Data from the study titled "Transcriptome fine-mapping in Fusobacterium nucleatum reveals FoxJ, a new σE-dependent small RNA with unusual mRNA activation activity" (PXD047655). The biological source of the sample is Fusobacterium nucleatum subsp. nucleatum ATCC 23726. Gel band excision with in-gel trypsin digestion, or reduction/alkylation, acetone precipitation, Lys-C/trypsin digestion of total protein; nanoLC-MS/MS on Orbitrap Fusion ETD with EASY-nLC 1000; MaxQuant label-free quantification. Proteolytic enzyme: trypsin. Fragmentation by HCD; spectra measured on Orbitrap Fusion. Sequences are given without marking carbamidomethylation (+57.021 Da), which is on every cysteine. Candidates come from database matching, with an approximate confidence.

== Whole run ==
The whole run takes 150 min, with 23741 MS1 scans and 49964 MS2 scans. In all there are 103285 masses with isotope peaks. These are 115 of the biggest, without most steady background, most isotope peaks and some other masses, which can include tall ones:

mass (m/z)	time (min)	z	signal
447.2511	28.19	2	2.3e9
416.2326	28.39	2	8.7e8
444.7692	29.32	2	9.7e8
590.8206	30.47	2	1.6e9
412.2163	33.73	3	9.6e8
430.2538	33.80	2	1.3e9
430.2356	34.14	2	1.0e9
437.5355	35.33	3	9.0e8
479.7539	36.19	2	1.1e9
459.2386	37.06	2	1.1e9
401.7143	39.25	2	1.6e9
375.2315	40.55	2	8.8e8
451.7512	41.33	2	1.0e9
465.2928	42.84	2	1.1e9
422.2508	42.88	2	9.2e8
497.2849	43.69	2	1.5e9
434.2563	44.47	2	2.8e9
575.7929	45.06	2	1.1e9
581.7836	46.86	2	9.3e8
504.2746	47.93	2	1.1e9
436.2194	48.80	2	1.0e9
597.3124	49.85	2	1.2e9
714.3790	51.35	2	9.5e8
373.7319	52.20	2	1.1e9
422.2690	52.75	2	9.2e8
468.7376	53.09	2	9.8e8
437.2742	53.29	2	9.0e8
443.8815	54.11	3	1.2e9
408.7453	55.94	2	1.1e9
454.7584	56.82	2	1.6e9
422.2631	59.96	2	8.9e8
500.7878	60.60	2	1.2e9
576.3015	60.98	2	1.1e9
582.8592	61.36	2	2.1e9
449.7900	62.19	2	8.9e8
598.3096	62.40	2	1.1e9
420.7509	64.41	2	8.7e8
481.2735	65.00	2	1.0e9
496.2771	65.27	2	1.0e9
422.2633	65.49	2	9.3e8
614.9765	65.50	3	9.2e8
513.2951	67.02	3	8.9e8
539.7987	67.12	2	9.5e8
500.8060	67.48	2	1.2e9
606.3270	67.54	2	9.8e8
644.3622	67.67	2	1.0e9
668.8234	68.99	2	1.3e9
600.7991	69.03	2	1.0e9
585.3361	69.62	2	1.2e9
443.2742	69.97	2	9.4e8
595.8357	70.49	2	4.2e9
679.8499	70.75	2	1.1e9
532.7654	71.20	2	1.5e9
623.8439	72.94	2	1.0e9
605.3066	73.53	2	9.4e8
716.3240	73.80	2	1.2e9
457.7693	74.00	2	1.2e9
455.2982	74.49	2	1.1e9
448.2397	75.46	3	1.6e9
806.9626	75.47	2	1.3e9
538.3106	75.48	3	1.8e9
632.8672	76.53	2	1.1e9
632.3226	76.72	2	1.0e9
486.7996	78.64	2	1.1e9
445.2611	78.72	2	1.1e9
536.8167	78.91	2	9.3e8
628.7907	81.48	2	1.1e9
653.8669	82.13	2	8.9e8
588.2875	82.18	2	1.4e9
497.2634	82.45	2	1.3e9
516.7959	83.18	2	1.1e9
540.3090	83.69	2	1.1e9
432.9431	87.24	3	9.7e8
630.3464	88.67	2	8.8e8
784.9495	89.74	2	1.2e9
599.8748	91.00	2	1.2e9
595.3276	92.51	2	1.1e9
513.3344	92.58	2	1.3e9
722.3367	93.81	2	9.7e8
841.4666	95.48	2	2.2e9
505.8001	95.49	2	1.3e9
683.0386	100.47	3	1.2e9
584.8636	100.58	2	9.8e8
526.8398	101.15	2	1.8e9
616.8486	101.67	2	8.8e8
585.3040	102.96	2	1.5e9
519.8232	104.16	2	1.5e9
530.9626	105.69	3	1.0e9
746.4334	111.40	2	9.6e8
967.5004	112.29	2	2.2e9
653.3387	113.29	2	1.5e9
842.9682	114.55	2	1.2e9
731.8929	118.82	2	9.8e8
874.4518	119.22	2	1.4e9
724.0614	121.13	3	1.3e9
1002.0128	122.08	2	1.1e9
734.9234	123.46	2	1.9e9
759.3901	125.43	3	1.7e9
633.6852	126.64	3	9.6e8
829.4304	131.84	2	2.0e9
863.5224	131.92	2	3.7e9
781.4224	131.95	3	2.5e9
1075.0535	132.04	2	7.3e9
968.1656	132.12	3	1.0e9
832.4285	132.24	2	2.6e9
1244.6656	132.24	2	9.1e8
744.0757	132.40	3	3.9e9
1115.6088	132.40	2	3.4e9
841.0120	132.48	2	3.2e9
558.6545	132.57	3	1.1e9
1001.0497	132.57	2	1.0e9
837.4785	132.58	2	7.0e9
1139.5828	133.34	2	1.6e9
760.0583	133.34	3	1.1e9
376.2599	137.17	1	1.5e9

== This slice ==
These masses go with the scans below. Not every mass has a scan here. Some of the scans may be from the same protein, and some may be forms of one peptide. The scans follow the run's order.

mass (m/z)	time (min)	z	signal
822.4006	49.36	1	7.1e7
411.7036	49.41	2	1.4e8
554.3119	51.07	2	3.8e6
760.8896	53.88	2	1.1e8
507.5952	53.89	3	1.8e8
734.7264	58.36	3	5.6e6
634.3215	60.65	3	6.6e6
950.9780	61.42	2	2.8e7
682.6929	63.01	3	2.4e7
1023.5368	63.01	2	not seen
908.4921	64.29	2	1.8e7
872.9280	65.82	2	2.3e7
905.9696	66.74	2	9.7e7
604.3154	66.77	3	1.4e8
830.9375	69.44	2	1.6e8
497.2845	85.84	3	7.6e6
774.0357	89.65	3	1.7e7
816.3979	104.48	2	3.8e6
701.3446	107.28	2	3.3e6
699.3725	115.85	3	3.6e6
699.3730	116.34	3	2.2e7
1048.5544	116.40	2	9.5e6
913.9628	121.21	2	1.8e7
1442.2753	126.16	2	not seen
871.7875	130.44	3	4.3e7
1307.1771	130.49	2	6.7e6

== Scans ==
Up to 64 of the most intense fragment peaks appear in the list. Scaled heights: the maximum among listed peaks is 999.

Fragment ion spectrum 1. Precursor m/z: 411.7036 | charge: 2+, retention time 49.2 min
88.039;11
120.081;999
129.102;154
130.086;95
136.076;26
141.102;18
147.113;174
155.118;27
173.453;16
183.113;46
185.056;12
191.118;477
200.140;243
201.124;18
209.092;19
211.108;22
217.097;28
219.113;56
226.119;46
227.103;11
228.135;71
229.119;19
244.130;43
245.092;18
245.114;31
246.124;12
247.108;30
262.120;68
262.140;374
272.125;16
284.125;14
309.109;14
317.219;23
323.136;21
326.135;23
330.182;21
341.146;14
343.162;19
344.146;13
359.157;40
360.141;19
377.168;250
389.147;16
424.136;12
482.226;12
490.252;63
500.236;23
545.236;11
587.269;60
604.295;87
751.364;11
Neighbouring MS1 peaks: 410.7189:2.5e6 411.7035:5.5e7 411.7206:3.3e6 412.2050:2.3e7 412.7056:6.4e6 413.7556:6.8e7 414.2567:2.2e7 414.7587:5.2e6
Matches:
#1 AFNIDDK (confidence 0.99)
Protein: Outer membrane protein transport protein, Ompp1/FadL/TodX family (HMPREF0397_0080, D5RA45)
Peak annotations:
120.081 imm. F
191.118 a2
262.140 y2
377.168 y3
200.140 internal NI-CO
147.113 y1
129.102 y1-H2O
130.086 y1-NH3
604.295 y5
228.135 internal NI
262.120 internal FN
490.252 y4
587.269 y5-NH3
219.113 b2
244.130 y2-H2O
359.157 y3-H2O
245.114 y2-NH3
360.141 y3-NH3
229.119 internal ID
343.162 internal NID
201.124 internal ID-CO
344.146 internal IDD
88.039 imm. D
751.364 y6

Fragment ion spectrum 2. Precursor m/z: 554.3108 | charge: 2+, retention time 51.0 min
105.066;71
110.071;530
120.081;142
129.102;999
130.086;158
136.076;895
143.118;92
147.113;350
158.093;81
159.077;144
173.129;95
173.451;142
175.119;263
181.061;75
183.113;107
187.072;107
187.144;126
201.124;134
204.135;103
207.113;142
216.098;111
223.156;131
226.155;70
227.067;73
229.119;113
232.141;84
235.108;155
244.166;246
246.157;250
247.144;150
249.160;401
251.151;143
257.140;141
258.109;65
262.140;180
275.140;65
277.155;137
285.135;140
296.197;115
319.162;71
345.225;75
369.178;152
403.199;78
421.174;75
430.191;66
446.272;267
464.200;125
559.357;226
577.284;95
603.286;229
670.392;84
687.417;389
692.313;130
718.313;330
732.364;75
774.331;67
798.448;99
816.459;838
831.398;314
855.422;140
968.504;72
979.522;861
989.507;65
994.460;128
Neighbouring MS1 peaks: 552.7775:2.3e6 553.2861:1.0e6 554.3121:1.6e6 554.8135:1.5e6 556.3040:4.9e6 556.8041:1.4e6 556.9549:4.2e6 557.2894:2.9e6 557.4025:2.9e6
Matches:
#1 KYEQITLGR (confidence 0.99)
Protein: Outer membrane protein transport protein, Ompp1/FadL/TodX family (HMPREF0397_0080, D5RA45)
Peak annotations:
136.076 imm. Y
979.522 y8
816.459 y7
687.417 y6
446.272 y4
175.119 y1
559.357 y5
798.448 y7-H2O
232.141 y2
670.392 y6-NH3
158.093 y1-NH3
403.199 b3-H2O
345.225 y3
421.174 internal YEQ
275.140 b4^2

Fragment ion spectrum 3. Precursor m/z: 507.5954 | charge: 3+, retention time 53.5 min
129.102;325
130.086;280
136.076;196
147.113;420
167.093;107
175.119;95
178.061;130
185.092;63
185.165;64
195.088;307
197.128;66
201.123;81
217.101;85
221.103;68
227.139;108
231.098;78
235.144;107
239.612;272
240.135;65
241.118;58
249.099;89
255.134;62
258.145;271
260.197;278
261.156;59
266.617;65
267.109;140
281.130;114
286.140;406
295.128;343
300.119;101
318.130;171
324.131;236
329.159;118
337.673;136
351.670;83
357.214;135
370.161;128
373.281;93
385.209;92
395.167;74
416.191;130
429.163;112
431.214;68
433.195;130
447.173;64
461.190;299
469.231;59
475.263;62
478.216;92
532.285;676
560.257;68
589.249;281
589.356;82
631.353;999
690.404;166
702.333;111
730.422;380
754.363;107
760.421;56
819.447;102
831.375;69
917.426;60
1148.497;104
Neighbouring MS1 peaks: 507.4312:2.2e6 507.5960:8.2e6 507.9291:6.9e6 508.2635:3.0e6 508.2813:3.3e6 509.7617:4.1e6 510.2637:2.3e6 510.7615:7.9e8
Matches:
#1 GHEHQLETTDILK (confidence 0.99)
Protein: Outer membrane protein transport protein, Ompp1/FadL/TodX family (HMPREF0397_0080, D5RA45)
Peak annotations:
147.113 y1
295.128 b5^2
129.102 y1-H2O
195.088 b2
461.190 b4
589.249 b5
130.086 y1-NH3
260.197 y2
324.131 b3
318.130 internal TTD
690.404 y6
433.195 a4
416.191 b7^2
702.333 b6
167.093 a2
1148.497 b10
819.447 y7
300.119 internal TTD-H2O
373.281 y3
351.670 b6^2
589.356 y5
231.098 b4^2
395.167 internal EHQ
831.375 b7
431.214 internal TTDI
447.173 internal ETTD

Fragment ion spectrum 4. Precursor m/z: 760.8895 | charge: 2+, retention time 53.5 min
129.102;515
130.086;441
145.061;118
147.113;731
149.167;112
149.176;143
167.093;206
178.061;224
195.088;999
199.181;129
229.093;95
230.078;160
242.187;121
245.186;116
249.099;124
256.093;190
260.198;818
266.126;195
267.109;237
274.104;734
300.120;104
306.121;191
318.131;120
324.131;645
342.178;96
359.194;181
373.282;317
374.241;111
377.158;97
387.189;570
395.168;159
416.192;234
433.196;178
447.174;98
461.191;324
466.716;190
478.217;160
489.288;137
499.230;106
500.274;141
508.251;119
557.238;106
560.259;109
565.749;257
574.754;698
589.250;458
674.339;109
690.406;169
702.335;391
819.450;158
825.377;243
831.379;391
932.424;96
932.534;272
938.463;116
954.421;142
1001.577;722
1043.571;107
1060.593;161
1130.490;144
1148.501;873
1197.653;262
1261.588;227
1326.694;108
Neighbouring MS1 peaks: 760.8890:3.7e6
Same neutral mass as scan 3, at another charge and at about the same time. Shared peaks include scan 3's b7, b7^2, b10, y1, y2, y3, y6 and y7.
Matches:
#1 GHEHQLETTDILK (confidence 0.99)
Protein: Outer membrane protein transport protein, Ompp1/FadL/TodX family (HMPREF0397_0080, D5RA45)
Peak annotations:
195.088 b2
1148.501 b10
260.198 y2
147.113 y1
574.754 b10^2
324.131 b3
129.102 y1-H2O
589.250 b5
130.086 y1-NH3
831.379 b7
702.335 b6
461.191 b4
373.282 y3
932.534 y8
1197.653 y10
565.749 b10-H2O^2
267.109 internal HE
416.192 b7^2
1261.588 b11
167.093 a2
266.126 internal HQ
306.121 b3-H2O
466.716 b8^2
433.196 a4
690.406 y6
1060.593 y9
395.168 internal EHQ
819.450 y7
1130.490 b10-H2O
249.099 internal HE-H2O
242.187 y2-H2O
318.131 internal TTD
508.251 internal EHQL
674.339 a6
1326.694 y11
1043.571 y9-NH3
300.120 internal TTD-H2O
447.174 internal ETTD
377.158 internal EHQ-H2O
932.424 b8

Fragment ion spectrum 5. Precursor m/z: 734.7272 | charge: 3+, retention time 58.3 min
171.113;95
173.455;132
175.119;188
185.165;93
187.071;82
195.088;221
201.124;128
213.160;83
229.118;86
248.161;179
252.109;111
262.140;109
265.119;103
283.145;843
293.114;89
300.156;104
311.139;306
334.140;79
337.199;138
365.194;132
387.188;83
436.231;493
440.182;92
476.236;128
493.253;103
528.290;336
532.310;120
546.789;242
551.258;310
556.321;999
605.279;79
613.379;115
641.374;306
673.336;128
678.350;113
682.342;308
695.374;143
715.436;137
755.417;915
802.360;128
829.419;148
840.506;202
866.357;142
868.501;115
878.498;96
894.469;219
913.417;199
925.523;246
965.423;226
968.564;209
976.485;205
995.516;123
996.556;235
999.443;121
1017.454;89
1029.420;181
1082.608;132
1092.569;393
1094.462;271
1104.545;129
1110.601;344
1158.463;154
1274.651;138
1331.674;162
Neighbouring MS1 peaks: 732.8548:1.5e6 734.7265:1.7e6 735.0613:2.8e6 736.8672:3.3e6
Matches:
#1 RLSGNLNIGANPTAQYKQEK (confidence 0.99)
Protein: Outer membrane protein transport protein, Ompp1/FadL/TodX family (HMPREF0397_0080, D5RA45)
Peak annotations:
755.417 b7
1092.569 y9
1110.601 b11
528.290 b5
641.374 b6
925.523 b9
546.789 y9^2
996.556 b10
894.469 y7
968.564 a10
840.506 a8
695.374 y5
1082.608 a11
995.516 y8
532.310 y4
868.501 b8
613.379 a6
678.350 y5-NH3
387.188 y3-NH3
Probable second peptide in the scan: HGGIQFGTDPNVAR (2+, m/z 734.87): y1 175.119, b2 195.088, b3 252.109, b4 365.194, b5 493.253, y5 556.321, y8 829.419, b9 913.417, y9 976.485, y10 1104.545, y12 1274.651, y13 1331.674

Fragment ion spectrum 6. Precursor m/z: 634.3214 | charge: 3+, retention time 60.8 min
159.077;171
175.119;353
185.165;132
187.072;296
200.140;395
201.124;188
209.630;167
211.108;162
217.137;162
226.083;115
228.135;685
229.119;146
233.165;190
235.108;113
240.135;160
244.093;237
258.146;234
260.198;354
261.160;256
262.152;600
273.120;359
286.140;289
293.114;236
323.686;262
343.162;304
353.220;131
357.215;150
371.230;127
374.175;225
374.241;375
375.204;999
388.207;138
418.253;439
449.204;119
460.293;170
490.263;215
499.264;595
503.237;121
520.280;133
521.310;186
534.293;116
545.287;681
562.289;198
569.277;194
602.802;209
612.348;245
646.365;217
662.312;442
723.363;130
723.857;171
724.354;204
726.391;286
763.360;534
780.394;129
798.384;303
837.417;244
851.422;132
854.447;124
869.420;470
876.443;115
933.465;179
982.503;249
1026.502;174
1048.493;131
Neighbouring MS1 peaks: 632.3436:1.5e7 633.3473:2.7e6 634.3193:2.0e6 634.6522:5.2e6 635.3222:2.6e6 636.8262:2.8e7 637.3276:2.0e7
Matches:
#1 VQDLNQNGLTGDIDSRR (confidence 0.99)
Protein: Outer membrane protein transport protein, Ompp1/FadL/TodX family (HMPREF0397_0080, D5RA45)
Peak annotations:
228.135 b2
545.287 y10^2
869.420 b8
418.253 y3
200.140 a2
175.119 y1
343.162 b3
286.140 internal GDI
323.686 y5^2
982.503 b9
837.417 y15^2
646.365 y5
209.630 y3^2
211.108 b2-NH3
723.363 y13^2

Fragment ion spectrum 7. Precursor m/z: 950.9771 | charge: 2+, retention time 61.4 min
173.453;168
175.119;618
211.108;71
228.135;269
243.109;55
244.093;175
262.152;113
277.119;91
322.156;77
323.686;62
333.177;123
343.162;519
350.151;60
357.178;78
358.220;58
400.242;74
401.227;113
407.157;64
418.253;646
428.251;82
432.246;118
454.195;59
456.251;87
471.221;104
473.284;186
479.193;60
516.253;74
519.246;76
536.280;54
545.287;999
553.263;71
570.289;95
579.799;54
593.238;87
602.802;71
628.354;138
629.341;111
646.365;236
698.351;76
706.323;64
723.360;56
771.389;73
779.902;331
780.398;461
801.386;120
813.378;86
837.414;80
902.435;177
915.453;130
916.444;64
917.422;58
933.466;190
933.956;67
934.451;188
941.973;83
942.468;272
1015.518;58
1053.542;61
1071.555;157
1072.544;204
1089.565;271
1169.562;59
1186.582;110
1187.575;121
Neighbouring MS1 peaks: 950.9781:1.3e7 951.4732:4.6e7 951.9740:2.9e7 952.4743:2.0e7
Same neutral mass as scan 6, in a different charge state. Recurring here: that scan's b2, b3, y1, y3, y5, y10^2, y13^2 and y15^2.
Matches:
#1 VQDLNQNGLTGDIDSRR (confidence 0.99)
Protein: Outer membrane protein transport protein, Ompp1/FadL/TodX family (HMPREF0397_0080, D5RA45)
Peak annotations:
545.287 y10^2
418.253 y3
175.119 y1
343.162 b3
780.398 y14^2 M+1
779.902 y14^2
942.468 precursor-NH3^2
1089.565 y10
228.135 b2
646.365 y5
1072.544 y10-NH3
902.435 y8-NH3
244.093 internal QD
1071.555 y10-H2O
628.354 y5-H2O
1187.575 y11-NH3 M+1
801.386 y7-NH3
401.227 y3-NH3
629.341 y5-NH3
1186.582 y11-NH3
471.221 internal QDLN
570.289 b5
941.973 precursor-H2O^2
837.414 y15^2
357.178 internal QDL
698.351 b6
400.242 y3-H2O
516.253 y4-NH3
771.389 y14-NH3^2
211.108 b2-NH3
553.263 b5-NH3
1015.518 y9-NH3
723.360 y13^2
243.109 internal NQ
536.280 y10-H2O^2

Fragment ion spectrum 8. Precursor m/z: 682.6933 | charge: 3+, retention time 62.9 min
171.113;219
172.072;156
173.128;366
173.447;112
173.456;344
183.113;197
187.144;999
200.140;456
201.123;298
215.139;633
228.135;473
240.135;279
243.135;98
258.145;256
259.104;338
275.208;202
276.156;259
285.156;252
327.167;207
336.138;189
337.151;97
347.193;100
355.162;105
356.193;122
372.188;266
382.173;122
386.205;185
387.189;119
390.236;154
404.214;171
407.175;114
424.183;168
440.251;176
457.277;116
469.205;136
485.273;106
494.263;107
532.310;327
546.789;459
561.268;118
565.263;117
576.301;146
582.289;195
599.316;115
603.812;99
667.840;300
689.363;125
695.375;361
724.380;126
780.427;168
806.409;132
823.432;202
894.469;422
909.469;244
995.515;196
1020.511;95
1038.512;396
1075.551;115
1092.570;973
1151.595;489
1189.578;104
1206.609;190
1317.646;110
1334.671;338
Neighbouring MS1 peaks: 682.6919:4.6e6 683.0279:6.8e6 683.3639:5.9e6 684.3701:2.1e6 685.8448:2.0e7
Compared with scan 5, the neutral mass is about 156.10 Da lighter. Shared peaks include that scan's y4, y5, y7, y8, y9 and y9^2. Moved by the same mass: scan 5's b5 to 372.188 (b4 here), b6 to 485.273 (b5 here), b7 to 599.316 (b6 here).
Matches:
#1 LSGNLNIGANPTAQYKQEK (confidence 0.99)
Protein: Outer membrane protein transport protein, Ompp1/FadL/TodX family (HMPREF0397_0080, D5RA45)
Peak annotations:
1092.570 y9
228.135 internal NL
546.789 y9^2
200.140 internal NL-CO
894.469 y7
173.128 a2
695.375 y5
259.104 internal SGN
1334.671 y12
532.310 y4
667.840 y12^2
201.123 b2
240.135 b3-H2O
372.188 b4
276.156 y2
258.145 b3
285.156 internal GNL
171.113 internal IG
823.432 y6
183.113 b2-H2O
995.515 y8
582.289 b6-NH3
1206.609 y10
386.205 y3-H2O
404.214 y3
172.072 internal GN
806.409 y6-NH3
724.380 y13^2
689.363 internal PTAQYK
356.193 internal NIGA
387.189 y3-NH3
561.268 internal PTAQY
457.277 a5
1075.551 y9-NH3
599.316 b6
1317.646 y12-NH3
485.273 b5
355.162 b4-NH3
1189.578 y10-NH3
603.812 y10^2
Probable second peptide in the scan: TLLEENYIDKK (2+, m/z 683.37): b2 215.139, y2 275.208, y3 390.236, y6 780.427, y7 909.469, y8 1038.512, y9 1151.595

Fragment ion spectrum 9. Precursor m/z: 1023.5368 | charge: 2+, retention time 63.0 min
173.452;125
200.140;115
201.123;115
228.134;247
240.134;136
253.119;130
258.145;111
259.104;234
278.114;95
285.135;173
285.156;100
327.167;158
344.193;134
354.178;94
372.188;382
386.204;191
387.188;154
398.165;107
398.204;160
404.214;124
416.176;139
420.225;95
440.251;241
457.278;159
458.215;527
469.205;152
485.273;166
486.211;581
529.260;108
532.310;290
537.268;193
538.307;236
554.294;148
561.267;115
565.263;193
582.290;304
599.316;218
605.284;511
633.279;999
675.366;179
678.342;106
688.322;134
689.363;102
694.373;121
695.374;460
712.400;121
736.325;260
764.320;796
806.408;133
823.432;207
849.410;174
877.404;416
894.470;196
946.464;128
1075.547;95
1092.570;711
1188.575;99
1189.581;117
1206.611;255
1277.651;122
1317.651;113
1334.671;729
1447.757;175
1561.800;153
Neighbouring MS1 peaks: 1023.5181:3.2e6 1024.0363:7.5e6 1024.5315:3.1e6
Same neutral mass as scan 8, at another charge and at about the same time. Shared peaks include scan 8's y3, y4, y5, y6, y7, y9, y10 and y12.
Matches:
#1 LSGNLNIGANPTAQYKQEK (confidence 0.99)
Protein: Outer membrane protein transport protein, Ompp1/FadL/TodX family (HMPREF0397_0080, D5RA45)
Peak annotations:
1334.671 y12
1092.570 y9
695.374 y5
372.188 b4
582.290 b6-NH3
532.310 y4
1206.611 y10
228.134 internal NL
259.104 internal SGN
599.316 b6
823.432 y6
894.470 y7
386.204 y3-H2O
1447.757 y13
485.273 b5
398.204 internal PTAQ
457.278 a5
387.188 y3-NH3
1561.800 y14
240.134 b3-H2O
344.193 a4
806.408 y6-NH3
404.214 y3
1277.651 y11
712.400 b7
1189.581 y10-NH3
200.140 internal NL-CO
561.267 internal PTAQY
201.123 b2
1317.651 y12-NH3
258.145 b3
678.342 y5-NH3
689.363 internal PTAQYK
285.156 internal GNL
420.225 internal QYK
1075.547 y9-NH3
354.178 b4-H2O

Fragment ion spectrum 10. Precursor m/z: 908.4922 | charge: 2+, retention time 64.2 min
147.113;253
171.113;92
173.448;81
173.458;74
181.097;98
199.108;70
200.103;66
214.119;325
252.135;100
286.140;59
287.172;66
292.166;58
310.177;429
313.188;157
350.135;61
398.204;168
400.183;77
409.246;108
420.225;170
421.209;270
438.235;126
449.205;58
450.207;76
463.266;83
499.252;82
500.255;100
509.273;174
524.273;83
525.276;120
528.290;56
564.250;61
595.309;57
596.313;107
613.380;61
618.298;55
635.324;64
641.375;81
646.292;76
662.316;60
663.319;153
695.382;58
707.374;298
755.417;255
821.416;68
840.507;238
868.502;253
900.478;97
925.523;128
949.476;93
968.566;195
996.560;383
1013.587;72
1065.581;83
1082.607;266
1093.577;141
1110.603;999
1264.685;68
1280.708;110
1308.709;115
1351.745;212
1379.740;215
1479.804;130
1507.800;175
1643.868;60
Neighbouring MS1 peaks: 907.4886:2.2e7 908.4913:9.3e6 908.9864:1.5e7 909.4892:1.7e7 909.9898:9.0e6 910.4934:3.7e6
Matches:
#1 KLNGNLNIGANPTAQYK (confidence 0.90)
Protein: a variant or close relative of Outer membrane protein transport protein, Ompp1/FadL/TodX family (HMPREF0397_0080, D5RA45)
Peak annotations:
310.177 y2
707.374 y6
421.209 y3-NH3
147.113 y1
509.273 y4
420.225 y3-H2O
438.235 y3
949.476 y9
821.416 y7
292.166 y2-H2O

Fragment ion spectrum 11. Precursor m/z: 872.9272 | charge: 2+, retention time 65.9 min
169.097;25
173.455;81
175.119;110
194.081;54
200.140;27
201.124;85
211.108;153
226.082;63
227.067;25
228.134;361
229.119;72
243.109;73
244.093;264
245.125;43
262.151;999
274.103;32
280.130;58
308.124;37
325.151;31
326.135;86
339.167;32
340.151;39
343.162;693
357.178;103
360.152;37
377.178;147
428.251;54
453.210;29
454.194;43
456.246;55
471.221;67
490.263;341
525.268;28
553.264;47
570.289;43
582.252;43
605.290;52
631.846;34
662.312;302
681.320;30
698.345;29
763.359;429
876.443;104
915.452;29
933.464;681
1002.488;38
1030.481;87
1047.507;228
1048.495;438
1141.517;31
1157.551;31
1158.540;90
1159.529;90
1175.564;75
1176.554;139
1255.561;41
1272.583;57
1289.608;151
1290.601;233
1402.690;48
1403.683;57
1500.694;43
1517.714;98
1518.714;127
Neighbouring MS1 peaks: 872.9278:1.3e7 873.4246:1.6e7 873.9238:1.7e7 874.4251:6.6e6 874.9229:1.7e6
Compared with scan 7, the neutral mass is about 156.10 Da lighter. Shared peaks include scan 7's b2, b3, b5, b6 and y1. Moved by the same mass: scan 7's y3 to 262.151 (y2 here), y5 to 490.263 (y4 here), y10 to 933.464 (y9 here).
Matches:
#1 VQDLNQNGLTGDIDSR (confidence 0.99)
Protein: Outer membrane protein transport protein, Ompp1/FadL/TodX family (HMPREF0397_0080, D5RA45)
Peak annotations:
262.151 y2
343.162 b3
933.464 y9
763.359 y7
228.134 b2
490.263 y4
662.312 y6
244.093 internal QD
1290.601 y12 M+1
1047.507 y10
211.108 b2-NH3
1289.608 y12
377.178 y3
1518.714 y14 M+1
175.119 y1
876.443 y8
357.178 internal QDL
1517.714 y14
1158.540 y11-NH3
1030.481 y10-NH3
326.135 b3-NH3
201.124 internal DL-CO
1175.564 y11
243.109 internal NQ
229.119 internal DL
471.221 internal QDLN
1272.583 y12-NH3
1403.683 y13 M+1
456.246 b4
428.251 a4
605.290 y5
1402.690 y13
553.264 b5-NH3
570.289 b5
245.125 y2-NH3
1500.694 y14-NH3
360.152 y3-NH3
274.103 internal TGD
1157.551 y11-H2O
325.151 b3-H2O
681.320 b6-NH3
698.345 b6
915.452 y9-H2O
200.140 a2

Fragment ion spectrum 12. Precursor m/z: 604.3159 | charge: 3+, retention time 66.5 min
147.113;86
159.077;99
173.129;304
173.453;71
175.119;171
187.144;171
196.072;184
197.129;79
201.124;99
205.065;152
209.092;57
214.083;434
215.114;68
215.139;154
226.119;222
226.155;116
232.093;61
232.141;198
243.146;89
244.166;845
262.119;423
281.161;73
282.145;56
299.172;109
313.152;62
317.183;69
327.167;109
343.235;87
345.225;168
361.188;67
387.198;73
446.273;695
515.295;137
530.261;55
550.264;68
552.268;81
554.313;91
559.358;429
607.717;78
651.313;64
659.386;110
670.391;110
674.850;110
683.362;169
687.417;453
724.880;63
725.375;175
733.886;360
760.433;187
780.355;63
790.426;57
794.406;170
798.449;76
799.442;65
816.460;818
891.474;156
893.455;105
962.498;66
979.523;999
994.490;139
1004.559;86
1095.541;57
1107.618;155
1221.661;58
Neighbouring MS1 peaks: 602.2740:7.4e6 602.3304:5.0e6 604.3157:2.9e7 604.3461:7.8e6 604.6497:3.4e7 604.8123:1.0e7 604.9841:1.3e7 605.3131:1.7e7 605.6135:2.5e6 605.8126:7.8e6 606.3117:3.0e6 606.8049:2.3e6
Relative to scan 2, this peptide measures about 703.32 Da heavier. The peaks in common include scan 2's y1, y2, y3, y4, y5, y6, y7 and y8.
Matches:
#1 GSSLTGSNKYEQITLGR (confidence 0.99)
Protein: Outer membrane protein transport protein, Ompp1/FadL/TodX family (HMPREF0397_0080, D5RA45)
Peak annotations:
979.523 y8
816.460 y7
446.273 y4
687.417 y6
214.083 b3-H2O
559.358 y5
733.886 y13^2
173.129 internal SL-CO
232.141 y2
725.375 y13-NH3^2
187.144 internal LT-CO
175.119 y1
683.362 y12^2
345.225 y3
1107.618 y9
215.139 internal LT
670.391 y6-NH3
674.850 y12-NH3^2
327.167 b4-H2O
201.124 internal SL
159.077 internal TG
554.313 y9^2
243.146 internal NK
197.129 internal LT-H2O
798.449 y7-H2O
387.198 internal GSNK
215.114 y2-NH3
962.498 y8-NH3
724.880 y13-H2O^2
232.093 b3
1221.661 y10
790.426 y14^2

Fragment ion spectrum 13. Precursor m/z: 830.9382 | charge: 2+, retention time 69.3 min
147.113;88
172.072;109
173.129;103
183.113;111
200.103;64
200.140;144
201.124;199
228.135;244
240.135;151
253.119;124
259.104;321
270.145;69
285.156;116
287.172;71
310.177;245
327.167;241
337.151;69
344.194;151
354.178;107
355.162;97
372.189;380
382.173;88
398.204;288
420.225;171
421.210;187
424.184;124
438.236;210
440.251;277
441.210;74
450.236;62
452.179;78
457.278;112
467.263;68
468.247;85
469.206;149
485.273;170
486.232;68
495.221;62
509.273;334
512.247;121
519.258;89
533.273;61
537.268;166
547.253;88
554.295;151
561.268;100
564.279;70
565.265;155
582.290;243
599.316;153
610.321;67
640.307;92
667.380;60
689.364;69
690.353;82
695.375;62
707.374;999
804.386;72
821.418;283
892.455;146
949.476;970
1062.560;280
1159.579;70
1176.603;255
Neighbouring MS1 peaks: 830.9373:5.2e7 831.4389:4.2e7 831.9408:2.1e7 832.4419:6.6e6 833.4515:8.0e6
Compared with scan 8, the neutral mass is about 385.20 Da lighter. Shared peaks include scan 8's b2, b4, b5 and b6. Moved by the same mass: that scan's y4 to 147.113 (y1 here), y5 to 310.177 (y2 here), y6 to 438.236 (y3 here), y7 to 509.273 (y4 here), y8 to 610.321 (y5 here).
Matches:
#1 LSGNLNIGANPTAQYK (confidence 0.99)
Protein: Outer membrane protein transport protein, Ompp1/FadL/TodX family (HMPREF0397_0080, D5RA45)
Peak annotations:
707.374 y6
949.476 y9
372.189 b4
509.273 y4
259.104 internal SGN
398.204 internal PTAQ
821.418 y7
1062.560 y10
1176.603 y11
310.177 y2
228.135 internal NL
582.290 b6-NH3
438.236 y3
201.124 b2
421.210 y3-NH3
420.225 y3-H2O
485.273 b5
599.316 b6
240.135 b3-H2O
344.194 a4
892.455 y8
200.140 internal NL-CO
285.156 internal GNL
457.278 a5
183.113 b2-H2O
172.072 internal GN
354.178 b4-H2O
173.129 a2
561.268 internal PTAQY
355.162 b4-NH3
147.113 y1
468.247 b5-NH3
690.353 y6-NH3
804.386 y7-NH3
1159.579 y11-NH3
689.364 y6-H2O
270.145 internal PTA
467.263 b5-H2O
610.321 y5
200.103 internal AQ
695.375 b7-NH3

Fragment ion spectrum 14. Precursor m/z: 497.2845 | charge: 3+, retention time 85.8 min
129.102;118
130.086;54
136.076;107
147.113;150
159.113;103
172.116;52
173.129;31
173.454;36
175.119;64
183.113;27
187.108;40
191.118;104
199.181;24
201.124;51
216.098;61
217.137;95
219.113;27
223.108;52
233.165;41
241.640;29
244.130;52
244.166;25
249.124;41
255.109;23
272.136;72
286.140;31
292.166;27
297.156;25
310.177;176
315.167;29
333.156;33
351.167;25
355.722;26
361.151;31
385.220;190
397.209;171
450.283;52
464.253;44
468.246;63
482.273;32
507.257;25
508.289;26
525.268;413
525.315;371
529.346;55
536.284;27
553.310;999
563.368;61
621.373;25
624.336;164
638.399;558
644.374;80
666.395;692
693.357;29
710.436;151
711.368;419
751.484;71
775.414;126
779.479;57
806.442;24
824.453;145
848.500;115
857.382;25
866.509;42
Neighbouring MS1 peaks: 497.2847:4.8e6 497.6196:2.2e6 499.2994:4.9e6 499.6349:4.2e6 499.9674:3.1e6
Matches:
#1 RDLPAILSVGASYK (confidence 0.99)
Protein: Outer membrane protein transport protein, Ompp1/FadL/TodX family (HMPREF0397_0080, D5RA45)
Peak annotations:
553.310 b5
666.395 b6
638.399 a6
711.368 y7
525.268 y5
525.315 a5
385.220 b3
310.177 y2
397.209 y3
624.336 y6
147.113 y1
824.453 y8
129.102 y1-H2O
848.500 b8-H2O
136.076 imm. Y
159.113 internal SV-CO
272.136 b2
751.484 a7
468.246 y4
216.098 internal GAS
779.479 b7
130.086 y1-NH3
244.130 internal SVG
201.124 internal LS
866.509 b8
187.108 internal SV
482.273 b4
173.129 internal LS-CO
693.357 y7-H2O
315.167 internal SVGA
241.640 b4^2
536.284 b5-NH3
292.166 y2-H2O
183.113 internal LS-H2O
507.257 y5-H2O
806.442 y8-H2O
255.109 b2-NH3

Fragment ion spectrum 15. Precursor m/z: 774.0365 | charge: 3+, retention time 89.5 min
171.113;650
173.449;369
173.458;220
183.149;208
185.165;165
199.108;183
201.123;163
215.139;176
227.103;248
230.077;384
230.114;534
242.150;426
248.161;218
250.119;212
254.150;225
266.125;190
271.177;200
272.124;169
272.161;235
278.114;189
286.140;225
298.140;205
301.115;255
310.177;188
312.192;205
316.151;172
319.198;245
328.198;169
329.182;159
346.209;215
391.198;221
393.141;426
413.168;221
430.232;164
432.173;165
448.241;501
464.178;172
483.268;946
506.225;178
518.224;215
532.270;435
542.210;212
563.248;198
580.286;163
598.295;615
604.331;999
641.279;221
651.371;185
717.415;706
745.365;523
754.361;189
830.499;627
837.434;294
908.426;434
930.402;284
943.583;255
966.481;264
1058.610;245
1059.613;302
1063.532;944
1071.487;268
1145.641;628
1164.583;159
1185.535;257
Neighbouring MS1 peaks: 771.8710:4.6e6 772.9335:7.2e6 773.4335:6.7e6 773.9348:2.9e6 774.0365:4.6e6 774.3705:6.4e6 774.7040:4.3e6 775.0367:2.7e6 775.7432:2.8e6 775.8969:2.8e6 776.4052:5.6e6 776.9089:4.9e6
Matches:
#1 VADNYLVSTTANYYFN(deam)HQAK (confidence 0.99)
Protein: Outer membrane protein transport protein, Ompp1/FadL/TodX family (HMPREF0397_0080, D5RA45)
Peak annotations:
483.268 y4
171.113 b2
598.295 y5
745.365 y6
908.426 y7
393.141 internal DNY
1071.487 y8
1185.535 y9
301.115 internal ADN
286.140 b3
391.198 internal NYL
346.209 y3
563.248 b5
506.225 internal DNYL
464.178 internal ADNY
328.198 y3-H2O
201.123 y2-NH3
329.182 y3-NH3

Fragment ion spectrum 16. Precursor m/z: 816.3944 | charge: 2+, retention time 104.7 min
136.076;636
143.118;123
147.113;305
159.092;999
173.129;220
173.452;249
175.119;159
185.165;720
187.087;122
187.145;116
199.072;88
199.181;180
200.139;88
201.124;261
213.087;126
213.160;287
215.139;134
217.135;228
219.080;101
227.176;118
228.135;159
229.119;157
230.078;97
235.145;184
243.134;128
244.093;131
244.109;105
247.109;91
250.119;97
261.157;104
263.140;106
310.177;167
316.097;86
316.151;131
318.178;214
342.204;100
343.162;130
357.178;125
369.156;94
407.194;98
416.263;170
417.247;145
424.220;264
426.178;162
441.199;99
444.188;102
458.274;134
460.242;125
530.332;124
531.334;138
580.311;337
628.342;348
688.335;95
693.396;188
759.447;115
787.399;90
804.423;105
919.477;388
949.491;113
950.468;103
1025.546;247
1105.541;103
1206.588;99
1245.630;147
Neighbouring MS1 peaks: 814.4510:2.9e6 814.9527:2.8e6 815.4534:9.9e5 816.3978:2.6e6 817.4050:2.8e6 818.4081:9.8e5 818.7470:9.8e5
Matches:
#1 EAWGYGFQLGVNYK (confidence 0.99)
Protein: Outer membrane protein transport protein, Ompp1/FadL/TodX family (HMPREF0397_0080, D5RA45)
Peak annotations:
159.092 imm. W
136.076 imm. Y
580.311 y5
147.113 y1
424.220 y3
1025.546 y9
693.396 y6
310.177 y2
426.178 b4-H2O
1245.630 y11
804.423 y7-NH3
444.188 b4
407.194 y3-NH3
369.156 b3-H2O
Probable second peptide in the scan: ENPDLDLNKDGVIQYVMLTGEPGHPDAVAR (4+, m/z 816.66): y1 175.119, b2 244.093, y4 416.263, y6 628.342, y9 919.477, y11 1105.541, y12 1206.588

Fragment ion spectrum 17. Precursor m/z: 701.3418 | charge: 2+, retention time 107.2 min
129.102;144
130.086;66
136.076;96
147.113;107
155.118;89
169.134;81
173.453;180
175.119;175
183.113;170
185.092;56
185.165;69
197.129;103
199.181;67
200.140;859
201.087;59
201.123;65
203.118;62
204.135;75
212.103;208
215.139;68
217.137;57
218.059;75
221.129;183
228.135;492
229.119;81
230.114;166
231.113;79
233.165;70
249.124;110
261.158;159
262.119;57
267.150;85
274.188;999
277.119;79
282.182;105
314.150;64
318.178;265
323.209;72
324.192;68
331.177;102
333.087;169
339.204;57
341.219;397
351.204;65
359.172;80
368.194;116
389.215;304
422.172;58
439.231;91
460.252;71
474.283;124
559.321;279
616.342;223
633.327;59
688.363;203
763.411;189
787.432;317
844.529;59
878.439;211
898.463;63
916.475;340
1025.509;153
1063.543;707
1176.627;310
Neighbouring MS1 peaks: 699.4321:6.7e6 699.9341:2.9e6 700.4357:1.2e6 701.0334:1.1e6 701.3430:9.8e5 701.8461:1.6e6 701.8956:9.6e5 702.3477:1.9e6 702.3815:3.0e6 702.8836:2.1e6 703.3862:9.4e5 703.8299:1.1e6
Matches:
#1 GATFFN(deam)FGGLAGGGK (confidence 0.99)
Protein: Outer membrane protein transport protein, Ompp1/FadL/TodX family (HMPREF0397_0080, D5RA45)
Peak annotations:
228.135 internal GGL
389.215 y5
559.321 y7
318.178 y4
616.342 y8
878.439 y10
212.103 b3-H2O
763.411 y9
230.114 b3
261.158 y3
1025.509 y11
129.102 y1-H2O
147.113 y1
359.172 b4-H2O
204.135 y2
130.086 y1-NH3
262.119 internal FGG

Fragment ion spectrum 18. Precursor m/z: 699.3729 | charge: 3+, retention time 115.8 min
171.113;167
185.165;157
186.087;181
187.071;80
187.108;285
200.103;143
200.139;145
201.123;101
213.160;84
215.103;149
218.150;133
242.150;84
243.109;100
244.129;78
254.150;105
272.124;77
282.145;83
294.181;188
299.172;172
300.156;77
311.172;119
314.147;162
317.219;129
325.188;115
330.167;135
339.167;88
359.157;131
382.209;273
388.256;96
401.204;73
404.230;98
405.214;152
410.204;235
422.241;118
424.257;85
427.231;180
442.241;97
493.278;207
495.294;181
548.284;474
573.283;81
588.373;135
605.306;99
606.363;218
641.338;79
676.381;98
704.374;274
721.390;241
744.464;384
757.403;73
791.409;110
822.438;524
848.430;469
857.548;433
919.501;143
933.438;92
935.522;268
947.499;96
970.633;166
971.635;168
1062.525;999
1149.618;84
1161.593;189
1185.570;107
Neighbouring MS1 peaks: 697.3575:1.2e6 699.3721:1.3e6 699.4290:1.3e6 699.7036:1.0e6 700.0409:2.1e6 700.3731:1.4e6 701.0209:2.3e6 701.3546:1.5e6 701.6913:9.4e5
Matches:
#1 LRYDGVSGVDVLTDLAQFK (confidence 0.99)
Protein: Outer membrane protein transport protein, Ompp1/FadL/TodX family (HMPREF0397_0080, D5RA45)
Peak annotations:
1062.525 b10
822.438 y7
548.284 b4
848.430 b8
187.108 internal VS
704.374 b6
935.522 y8
721.390 y6
606.363 y5
493.278 y4
1161.593 b11
294.181 y2
185.165 internal VL-CO
405.214 y3-NH3
215.103 internal VD
200.103 internal AQ
919.501 a9
330.167 internal LTD
359.157 internal DGVS
422.241 y3
791.409 b7
605.306 b5
676.381 a6
404.230 y3-H2O
947.499 b9
1149.618 y10
213.160 internal VL
244.129 internal GVS
300.156 internal DLA
272.124 internal DGV
401.204 internal TDLA

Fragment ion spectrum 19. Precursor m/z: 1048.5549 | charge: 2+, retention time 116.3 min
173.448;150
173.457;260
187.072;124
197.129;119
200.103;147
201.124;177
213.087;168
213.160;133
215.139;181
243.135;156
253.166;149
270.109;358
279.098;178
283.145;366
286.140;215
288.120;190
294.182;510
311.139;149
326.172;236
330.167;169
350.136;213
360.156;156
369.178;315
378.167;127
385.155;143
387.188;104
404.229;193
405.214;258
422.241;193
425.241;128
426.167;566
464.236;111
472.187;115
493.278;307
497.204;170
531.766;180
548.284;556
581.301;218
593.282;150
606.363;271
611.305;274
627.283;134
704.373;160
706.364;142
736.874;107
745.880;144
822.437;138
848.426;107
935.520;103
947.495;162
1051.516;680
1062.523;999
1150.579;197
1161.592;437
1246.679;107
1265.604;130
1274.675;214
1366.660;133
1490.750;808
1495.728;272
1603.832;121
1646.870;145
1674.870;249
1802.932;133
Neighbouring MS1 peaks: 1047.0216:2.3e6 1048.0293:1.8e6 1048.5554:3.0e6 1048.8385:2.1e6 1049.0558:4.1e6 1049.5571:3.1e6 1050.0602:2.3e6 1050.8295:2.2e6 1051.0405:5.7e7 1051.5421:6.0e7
The same neutral mass as scan 18, at another charge and at about the same time. The peaks in common include that scan's b10, b11, y2, y3, y4, y5, y7 and y8.
Matches:
#1 LRYDGVSGVDVLTDLAQFK (confidence 0.99)
Protein: Outer membrane protein transport protein, Ompp1/FadL/TodX family (HMPREF0397_0080, D5RA45)
Peak annotations:
1062.523 b10
1490.750 b14
548.284 b4
294.182 y2
1161.592 b11
493.278 y4
606.363 y5
405.214 y3-NH3
1674.870 b16
581.301 b11^2
1274.675 b12
422.241 y3
404.229 y3-H2O
215.139 internal LT
531.766 b10^2
279.098 internal YD
330.167 internal LTD
947.495 b9
704.373 b6
253.166 b2-NH3
200.103 internal AQ
1646.870 a16
745.880 b14^2
822.437 y7
213.160 internal VL
1802.932 b17
1603.832 b15
197.129 internal LT-H2O
1246.679 a12
736.874 b14-H2O^2
848.426 b8
935.520 y8

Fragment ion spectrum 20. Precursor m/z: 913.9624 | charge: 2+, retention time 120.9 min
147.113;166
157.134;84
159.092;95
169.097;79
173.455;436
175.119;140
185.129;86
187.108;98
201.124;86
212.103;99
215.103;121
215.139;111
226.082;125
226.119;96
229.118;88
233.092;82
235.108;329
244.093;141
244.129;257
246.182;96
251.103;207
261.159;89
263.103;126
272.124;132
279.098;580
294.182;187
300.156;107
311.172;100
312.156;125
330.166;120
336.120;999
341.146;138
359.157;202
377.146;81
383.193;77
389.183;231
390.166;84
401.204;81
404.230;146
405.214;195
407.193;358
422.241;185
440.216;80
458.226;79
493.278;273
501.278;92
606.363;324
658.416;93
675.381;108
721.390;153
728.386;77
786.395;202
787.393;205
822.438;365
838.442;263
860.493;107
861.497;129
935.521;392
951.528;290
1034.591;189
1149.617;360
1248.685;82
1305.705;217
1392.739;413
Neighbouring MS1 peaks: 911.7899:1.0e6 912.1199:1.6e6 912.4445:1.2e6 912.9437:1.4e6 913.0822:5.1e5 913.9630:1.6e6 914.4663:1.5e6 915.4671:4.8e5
Against scan 19, the neutral mass is about 269.18 Da lighter. The peaks in common include scan 19's y2, y3, y4, y5, y7 and y8. Moved by the same mass: that scan's b4 to 279.098 (b2 here).
Matches:
#1 YDGVSGVDVLTDLAQFK (confidence 0.99)
Protein: Outer membrane protein transport protein, Ompp1/FadL/TodX family (HMPREF0397_0080, D5RA45)
Peak annotations:
336.120 b3
279.098 b2
1392.739 y13
935.521 y8
822.438 y7
1149.617 y10
606.363 y5
493.278 y4
244.129 internal GVS
1305.705 y12
251.103 a2
359.157 internal DGVS
405.214 y3-NH3
1034.591 y9
294.182 y2
422.241 y3
147.113 y1
721.390 y6
404.230 y3-H2O
272.124 internal DGV
312.156 internal LTD-H2O
215.103 internal VD
330.166 internal LTD
215.139 internal LT
300.156 internal DLA
187.108 internal VS
226.119 internal GVS-H2O
229.118 internal DL
201.124 internal DL-CO
185.129 internal LA
157.134 internal LA-CO
1248.685 y11
401.204 internal TDLA
169.097 internal VS-H2O

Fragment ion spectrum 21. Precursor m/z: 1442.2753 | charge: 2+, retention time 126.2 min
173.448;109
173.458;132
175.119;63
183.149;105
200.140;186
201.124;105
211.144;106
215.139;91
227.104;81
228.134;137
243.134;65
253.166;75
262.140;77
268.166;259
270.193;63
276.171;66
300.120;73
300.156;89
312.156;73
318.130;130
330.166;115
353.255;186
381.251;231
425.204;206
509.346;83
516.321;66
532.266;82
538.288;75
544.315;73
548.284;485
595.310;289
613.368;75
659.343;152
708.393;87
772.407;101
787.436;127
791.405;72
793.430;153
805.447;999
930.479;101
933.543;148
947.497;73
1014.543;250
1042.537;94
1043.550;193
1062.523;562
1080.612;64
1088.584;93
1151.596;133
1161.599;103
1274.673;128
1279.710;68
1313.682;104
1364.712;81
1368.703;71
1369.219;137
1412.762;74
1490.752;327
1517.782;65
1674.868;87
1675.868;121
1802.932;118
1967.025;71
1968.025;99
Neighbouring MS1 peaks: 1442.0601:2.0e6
Matches:
#1 LRYDGVSGVDVLTDLAQFKPLGIYDK isolated at M+1 (confidence 0.99)
Protein: Outer membrane protein transport protein, Ompp1/FadL/TodX family (HMPREF0397_0080, D5RA45)
Peak annotations:
805.447 y7
1062.523 b10
548.284 b4
1490.752 b14
595.310 y5
268.166 internal PLG
381.251 internal PLGI
425.204 y3
659.343 internal PLGIYD
933.543 y8
1274.673 b12
787.436 y7-H2O
1675.868 b16 M+1
1802.932 b17
330.166 internal LTD
211.144 internal PL
183.149 internal PL-CO
1161.599 b11
930.479 b9-NH3
215.139 internal LT
300.156 internal DLA
708.393 y6
1674.868 b16
262.140 y2
538.288 y4
253.166 b2-NH3
947.497 b9
312.156 internal LTD-H2O
544.315 internal PLGIY
791.405 b7
1279.710 y11
276.171 internal FK
1080.612 y9
270.193 b2

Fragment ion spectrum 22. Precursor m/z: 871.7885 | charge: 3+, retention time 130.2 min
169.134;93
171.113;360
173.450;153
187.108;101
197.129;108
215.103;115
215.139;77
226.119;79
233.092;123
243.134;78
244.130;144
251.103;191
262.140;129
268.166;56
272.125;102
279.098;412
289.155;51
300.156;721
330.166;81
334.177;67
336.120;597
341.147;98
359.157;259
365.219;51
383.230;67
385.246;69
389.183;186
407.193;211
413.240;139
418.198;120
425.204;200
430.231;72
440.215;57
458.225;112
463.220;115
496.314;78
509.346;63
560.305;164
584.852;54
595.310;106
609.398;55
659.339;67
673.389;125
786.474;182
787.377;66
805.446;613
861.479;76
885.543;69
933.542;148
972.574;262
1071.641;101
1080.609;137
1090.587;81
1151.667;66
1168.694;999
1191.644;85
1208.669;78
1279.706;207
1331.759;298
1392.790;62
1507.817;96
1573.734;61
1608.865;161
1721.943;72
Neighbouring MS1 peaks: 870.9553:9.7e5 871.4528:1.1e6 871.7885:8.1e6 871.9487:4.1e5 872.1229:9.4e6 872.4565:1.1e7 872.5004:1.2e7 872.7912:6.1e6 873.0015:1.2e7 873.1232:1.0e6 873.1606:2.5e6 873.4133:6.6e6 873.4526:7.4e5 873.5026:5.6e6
Relative to scan 20, the neutral mass is about 786.43 Da heavier. The peaks in common include that scan's b2 and b3. Shifted by that mass: that scan's y1 to 933.542 (y8 here), y2 to 1080.609 (y9 here), y3 to 1208.669 (y10 here), y4 to 1279.706 (y11 here), y5 to 1392.790 (y12 here).
Matches:
#1 YDGVSGVDVLTDLAQFKPLGIYDK (confidence 0.99)
Protein: Outer membrane protein transport protein, Ompp1/FadL/TodX family (HMPREF0397_0080, D5RA45)
Peak annotations:
300.156 internal DLA
805.446 y7
336.120 b3
279.098 b2
359.157 internal DGVS
407.193 y3-H2O
1279.706 y11
425.204 y3
251.103 a2
1608.865 y14
933.542 y8
244.130 y2-H2O
1080.609 y9
262.140 y2
595.310 y5
272.125 internal DGV
1507.817 y13
1191.644 y10-NH3
330.166 internal LTD
1208.669 y10
861.479 y15^2
1721.943 y15
334.177 internal GIY
659.339 internal PLGIYD
1392.790 y12
268.166 internal PLG
289.155 y5-H2O^2

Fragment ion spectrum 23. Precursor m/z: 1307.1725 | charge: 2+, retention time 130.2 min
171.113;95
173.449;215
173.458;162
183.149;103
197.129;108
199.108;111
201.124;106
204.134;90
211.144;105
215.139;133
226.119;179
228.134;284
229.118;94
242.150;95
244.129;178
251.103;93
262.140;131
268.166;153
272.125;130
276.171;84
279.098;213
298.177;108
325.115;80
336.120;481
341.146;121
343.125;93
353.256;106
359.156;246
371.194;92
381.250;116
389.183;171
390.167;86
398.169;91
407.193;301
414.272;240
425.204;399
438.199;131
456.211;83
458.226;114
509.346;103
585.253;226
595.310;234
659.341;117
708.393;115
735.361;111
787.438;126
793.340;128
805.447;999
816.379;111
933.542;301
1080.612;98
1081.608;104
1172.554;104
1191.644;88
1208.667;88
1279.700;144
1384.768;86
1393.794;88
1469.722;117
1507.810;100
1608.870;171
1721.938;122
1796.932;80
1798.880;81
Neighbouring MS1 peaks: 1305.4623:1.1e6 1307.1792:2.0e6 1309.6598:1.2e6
The same neutral mass as scan 22, in a different charge state and at about the same time. Recurring here: that scan's y7, y8, y9, y10, y11, y13, y14 and y15.
Matches:
#1 YDGVSGVDVLTDLAQFKPLGIYDK (confidence 0.99)
Protein: Outer membrane protein transport protein, Ompp1/FadL/TodX family (HMPREF0397_0080, D5RA45)
Peak annotations:
805.447 y7
336.120 b3
425.204 y3
933.542 y8
407.193 y3-H2O
359.156 internal DGVS
595.310 y5
279.098 b2
244.129 y2-H2O
1608.870 y14
268.166 internal PLG
1279.700 y11
215.139 internal LT
262.140 y2
272.125 internal DGV
793.340 b8
787.438 y7-H2O
1721.938 y15
659.341 internal PLGIYD
381.250 internal PLGI
708.393 y6
197.129 internal LT-H2O
201.124 internal DL-CO
211.144 internal PL
1081.608 y9 M+1
183.149 internal PL-CO
1507.810 y13
1080.612 y9
171.113 internal LG
229.118 internal DL
251.103 a2
371.194 internal GVDV
1191.644 y10-NH3
1208.667 y10
276.171 internal FK

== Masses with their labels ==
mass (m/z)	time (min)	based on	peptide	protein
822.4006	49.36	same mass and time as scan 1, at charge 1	AFNIDDK	Outer membrane protein transport protein, Ompp1/FadL/TodX family (D5RA45)
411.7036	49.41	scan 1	AFNIDDK	Outer membrane protein transport protein, Ompp1/FadL/TodX family (D5RA45)
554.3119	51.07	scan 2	KYEQITLGR	Outer membrane protein transport protein, Ompp1/FadL/TodX family (D5RA45)
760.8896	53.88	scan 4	GHEHQLETTDILK	Outer membrane protein transport protein, Ompp1/FadL/TodX family (D5RA45)
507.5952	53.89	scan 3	GHEHQLETTDILK	Outer membrane protein transport protein, Ompp1/FadL/TodX family (D5RA45)
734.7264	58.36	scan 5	RLSGNLNIGANPTAQYKQEK	Outer membrane protein transport protein, Ompp1/FadL/TodX family (D5RA45)
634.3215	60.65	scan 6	VQDLNQNGLTGDIDSRR	Outer membrane protein transport protein, Ompp1/FadL/TodX family (D5RA45)
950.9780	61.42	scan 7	VQDLNQNGLTGDIDSRR	Outer membrane protein transport protein, Ompp1/FadL/TodX family (D5RA45)
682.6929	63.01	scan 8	LSGNLNIGANPTAQYKQEK	Outer membrane protein transport protein, Ompp1/FadL/TodX family (D5RA45)
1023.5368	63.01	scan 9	LSGNLNIGANPTAQYKQEK	Outer membrane protein transport protein, Ompp1/FadL/TodX family (D5RA45)
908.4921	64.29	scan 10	KLNGNLNIGANPTAQYK	a variant or close relative of Outer membrane protein transport protein, Ompp1/FadL/TodX family (D5RA45)
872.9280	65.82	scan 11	VQDLNQNGLTGDIDSR	Outer membrane protein transport protein, Ompp1/FadL/TodX family (D5RA45)
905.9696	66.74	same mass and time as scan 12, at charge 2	GSSLTGSNKYEQITLGR	Outer membrane protein transport protein, Ompp1/FadL/TodX family (D5RA45)
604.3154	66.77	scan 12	GSSLTGSNKYEQITLGR	Outer membrane protein transport protein, Ompp1/FadL/TodX family (D5RA45)
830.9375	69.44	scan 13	LSGNLNIGANPTAQYK	Outer membrane protein transport protein, Ompp1/FadL/TodX family (D5RA45)
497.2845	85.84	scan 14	RDLPAILSVGASYK	Outer membrane protein transport protein, Ompp1/FadL/TodX family (D5RA45)
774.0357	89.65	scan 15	VADNYLVSTTANYYFN(deam)HQAK	Outer membrane protein transport protein, Ompp1/FadL/TodX family (D5RA45)
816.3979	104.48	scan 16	EAWGYGFQLGVNYK	Outer membrane protein transport protein, Ompp1/FadL/TodX family (D5RA45)
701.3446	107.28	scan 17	GATFFN(deam)FGGLAGGGK	Outer membrane protein transport protein, Ompp1/FadL/TodX family (D5RA45)
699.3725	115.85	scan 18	LRYDGVSGVDVLTDLAQFK	Outer membrane protein transport protein, Ompp1/FadL/TodX family (D5RA45)
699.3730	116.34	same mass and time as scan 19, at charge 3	LRYDGVSGVDVLTDLAQFK	Outer membrane protein transport protein, Ompp1/FadL/TodX family (D5RA45)
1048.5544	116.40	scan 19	LRYDGVSGVDVLTDLAQFK	Outer membrane protein transport protein, Ompp1/FadL/TodX family (D5RA45)
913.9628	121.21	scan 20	YDGVSGVDVLTDLAQFK	Outer membrane protein transport protein, Ompp1/FadL/TodX family (D5RA45)
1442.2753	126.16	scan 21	LRYDGVSGVDVLTDLAQFKPLGIYDK isolated at M+1	Outer membrane protein transport protein, Ompp1/FadL/TodX family (D5RA45)
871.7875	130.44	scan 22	YDGVSGVDVLTDLAQFKPLGIYDK	Outer membrane protein transport protein, Ompp1/FadL/TodX family (D5RA45)
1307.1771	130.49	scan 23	YDGVSGVDVLTDLAQFKPLGIYDK	Outer membrane protein transport protein, Ompp1/FadL/TodX family (D5RA45)

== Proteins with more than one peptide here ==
- Scans 1, 2, 3, 4, 5, 6, 7, 8, 9, 10, 11, 12, 13, 14, 15, 16, 17, 18, 19, 20, 21, 22 and 23: 18 peptides of Outer membrane protein transport protein, Ompp1/FadL/TodX family (HMPREF0397_0080, D5RA45) or of its close relatives.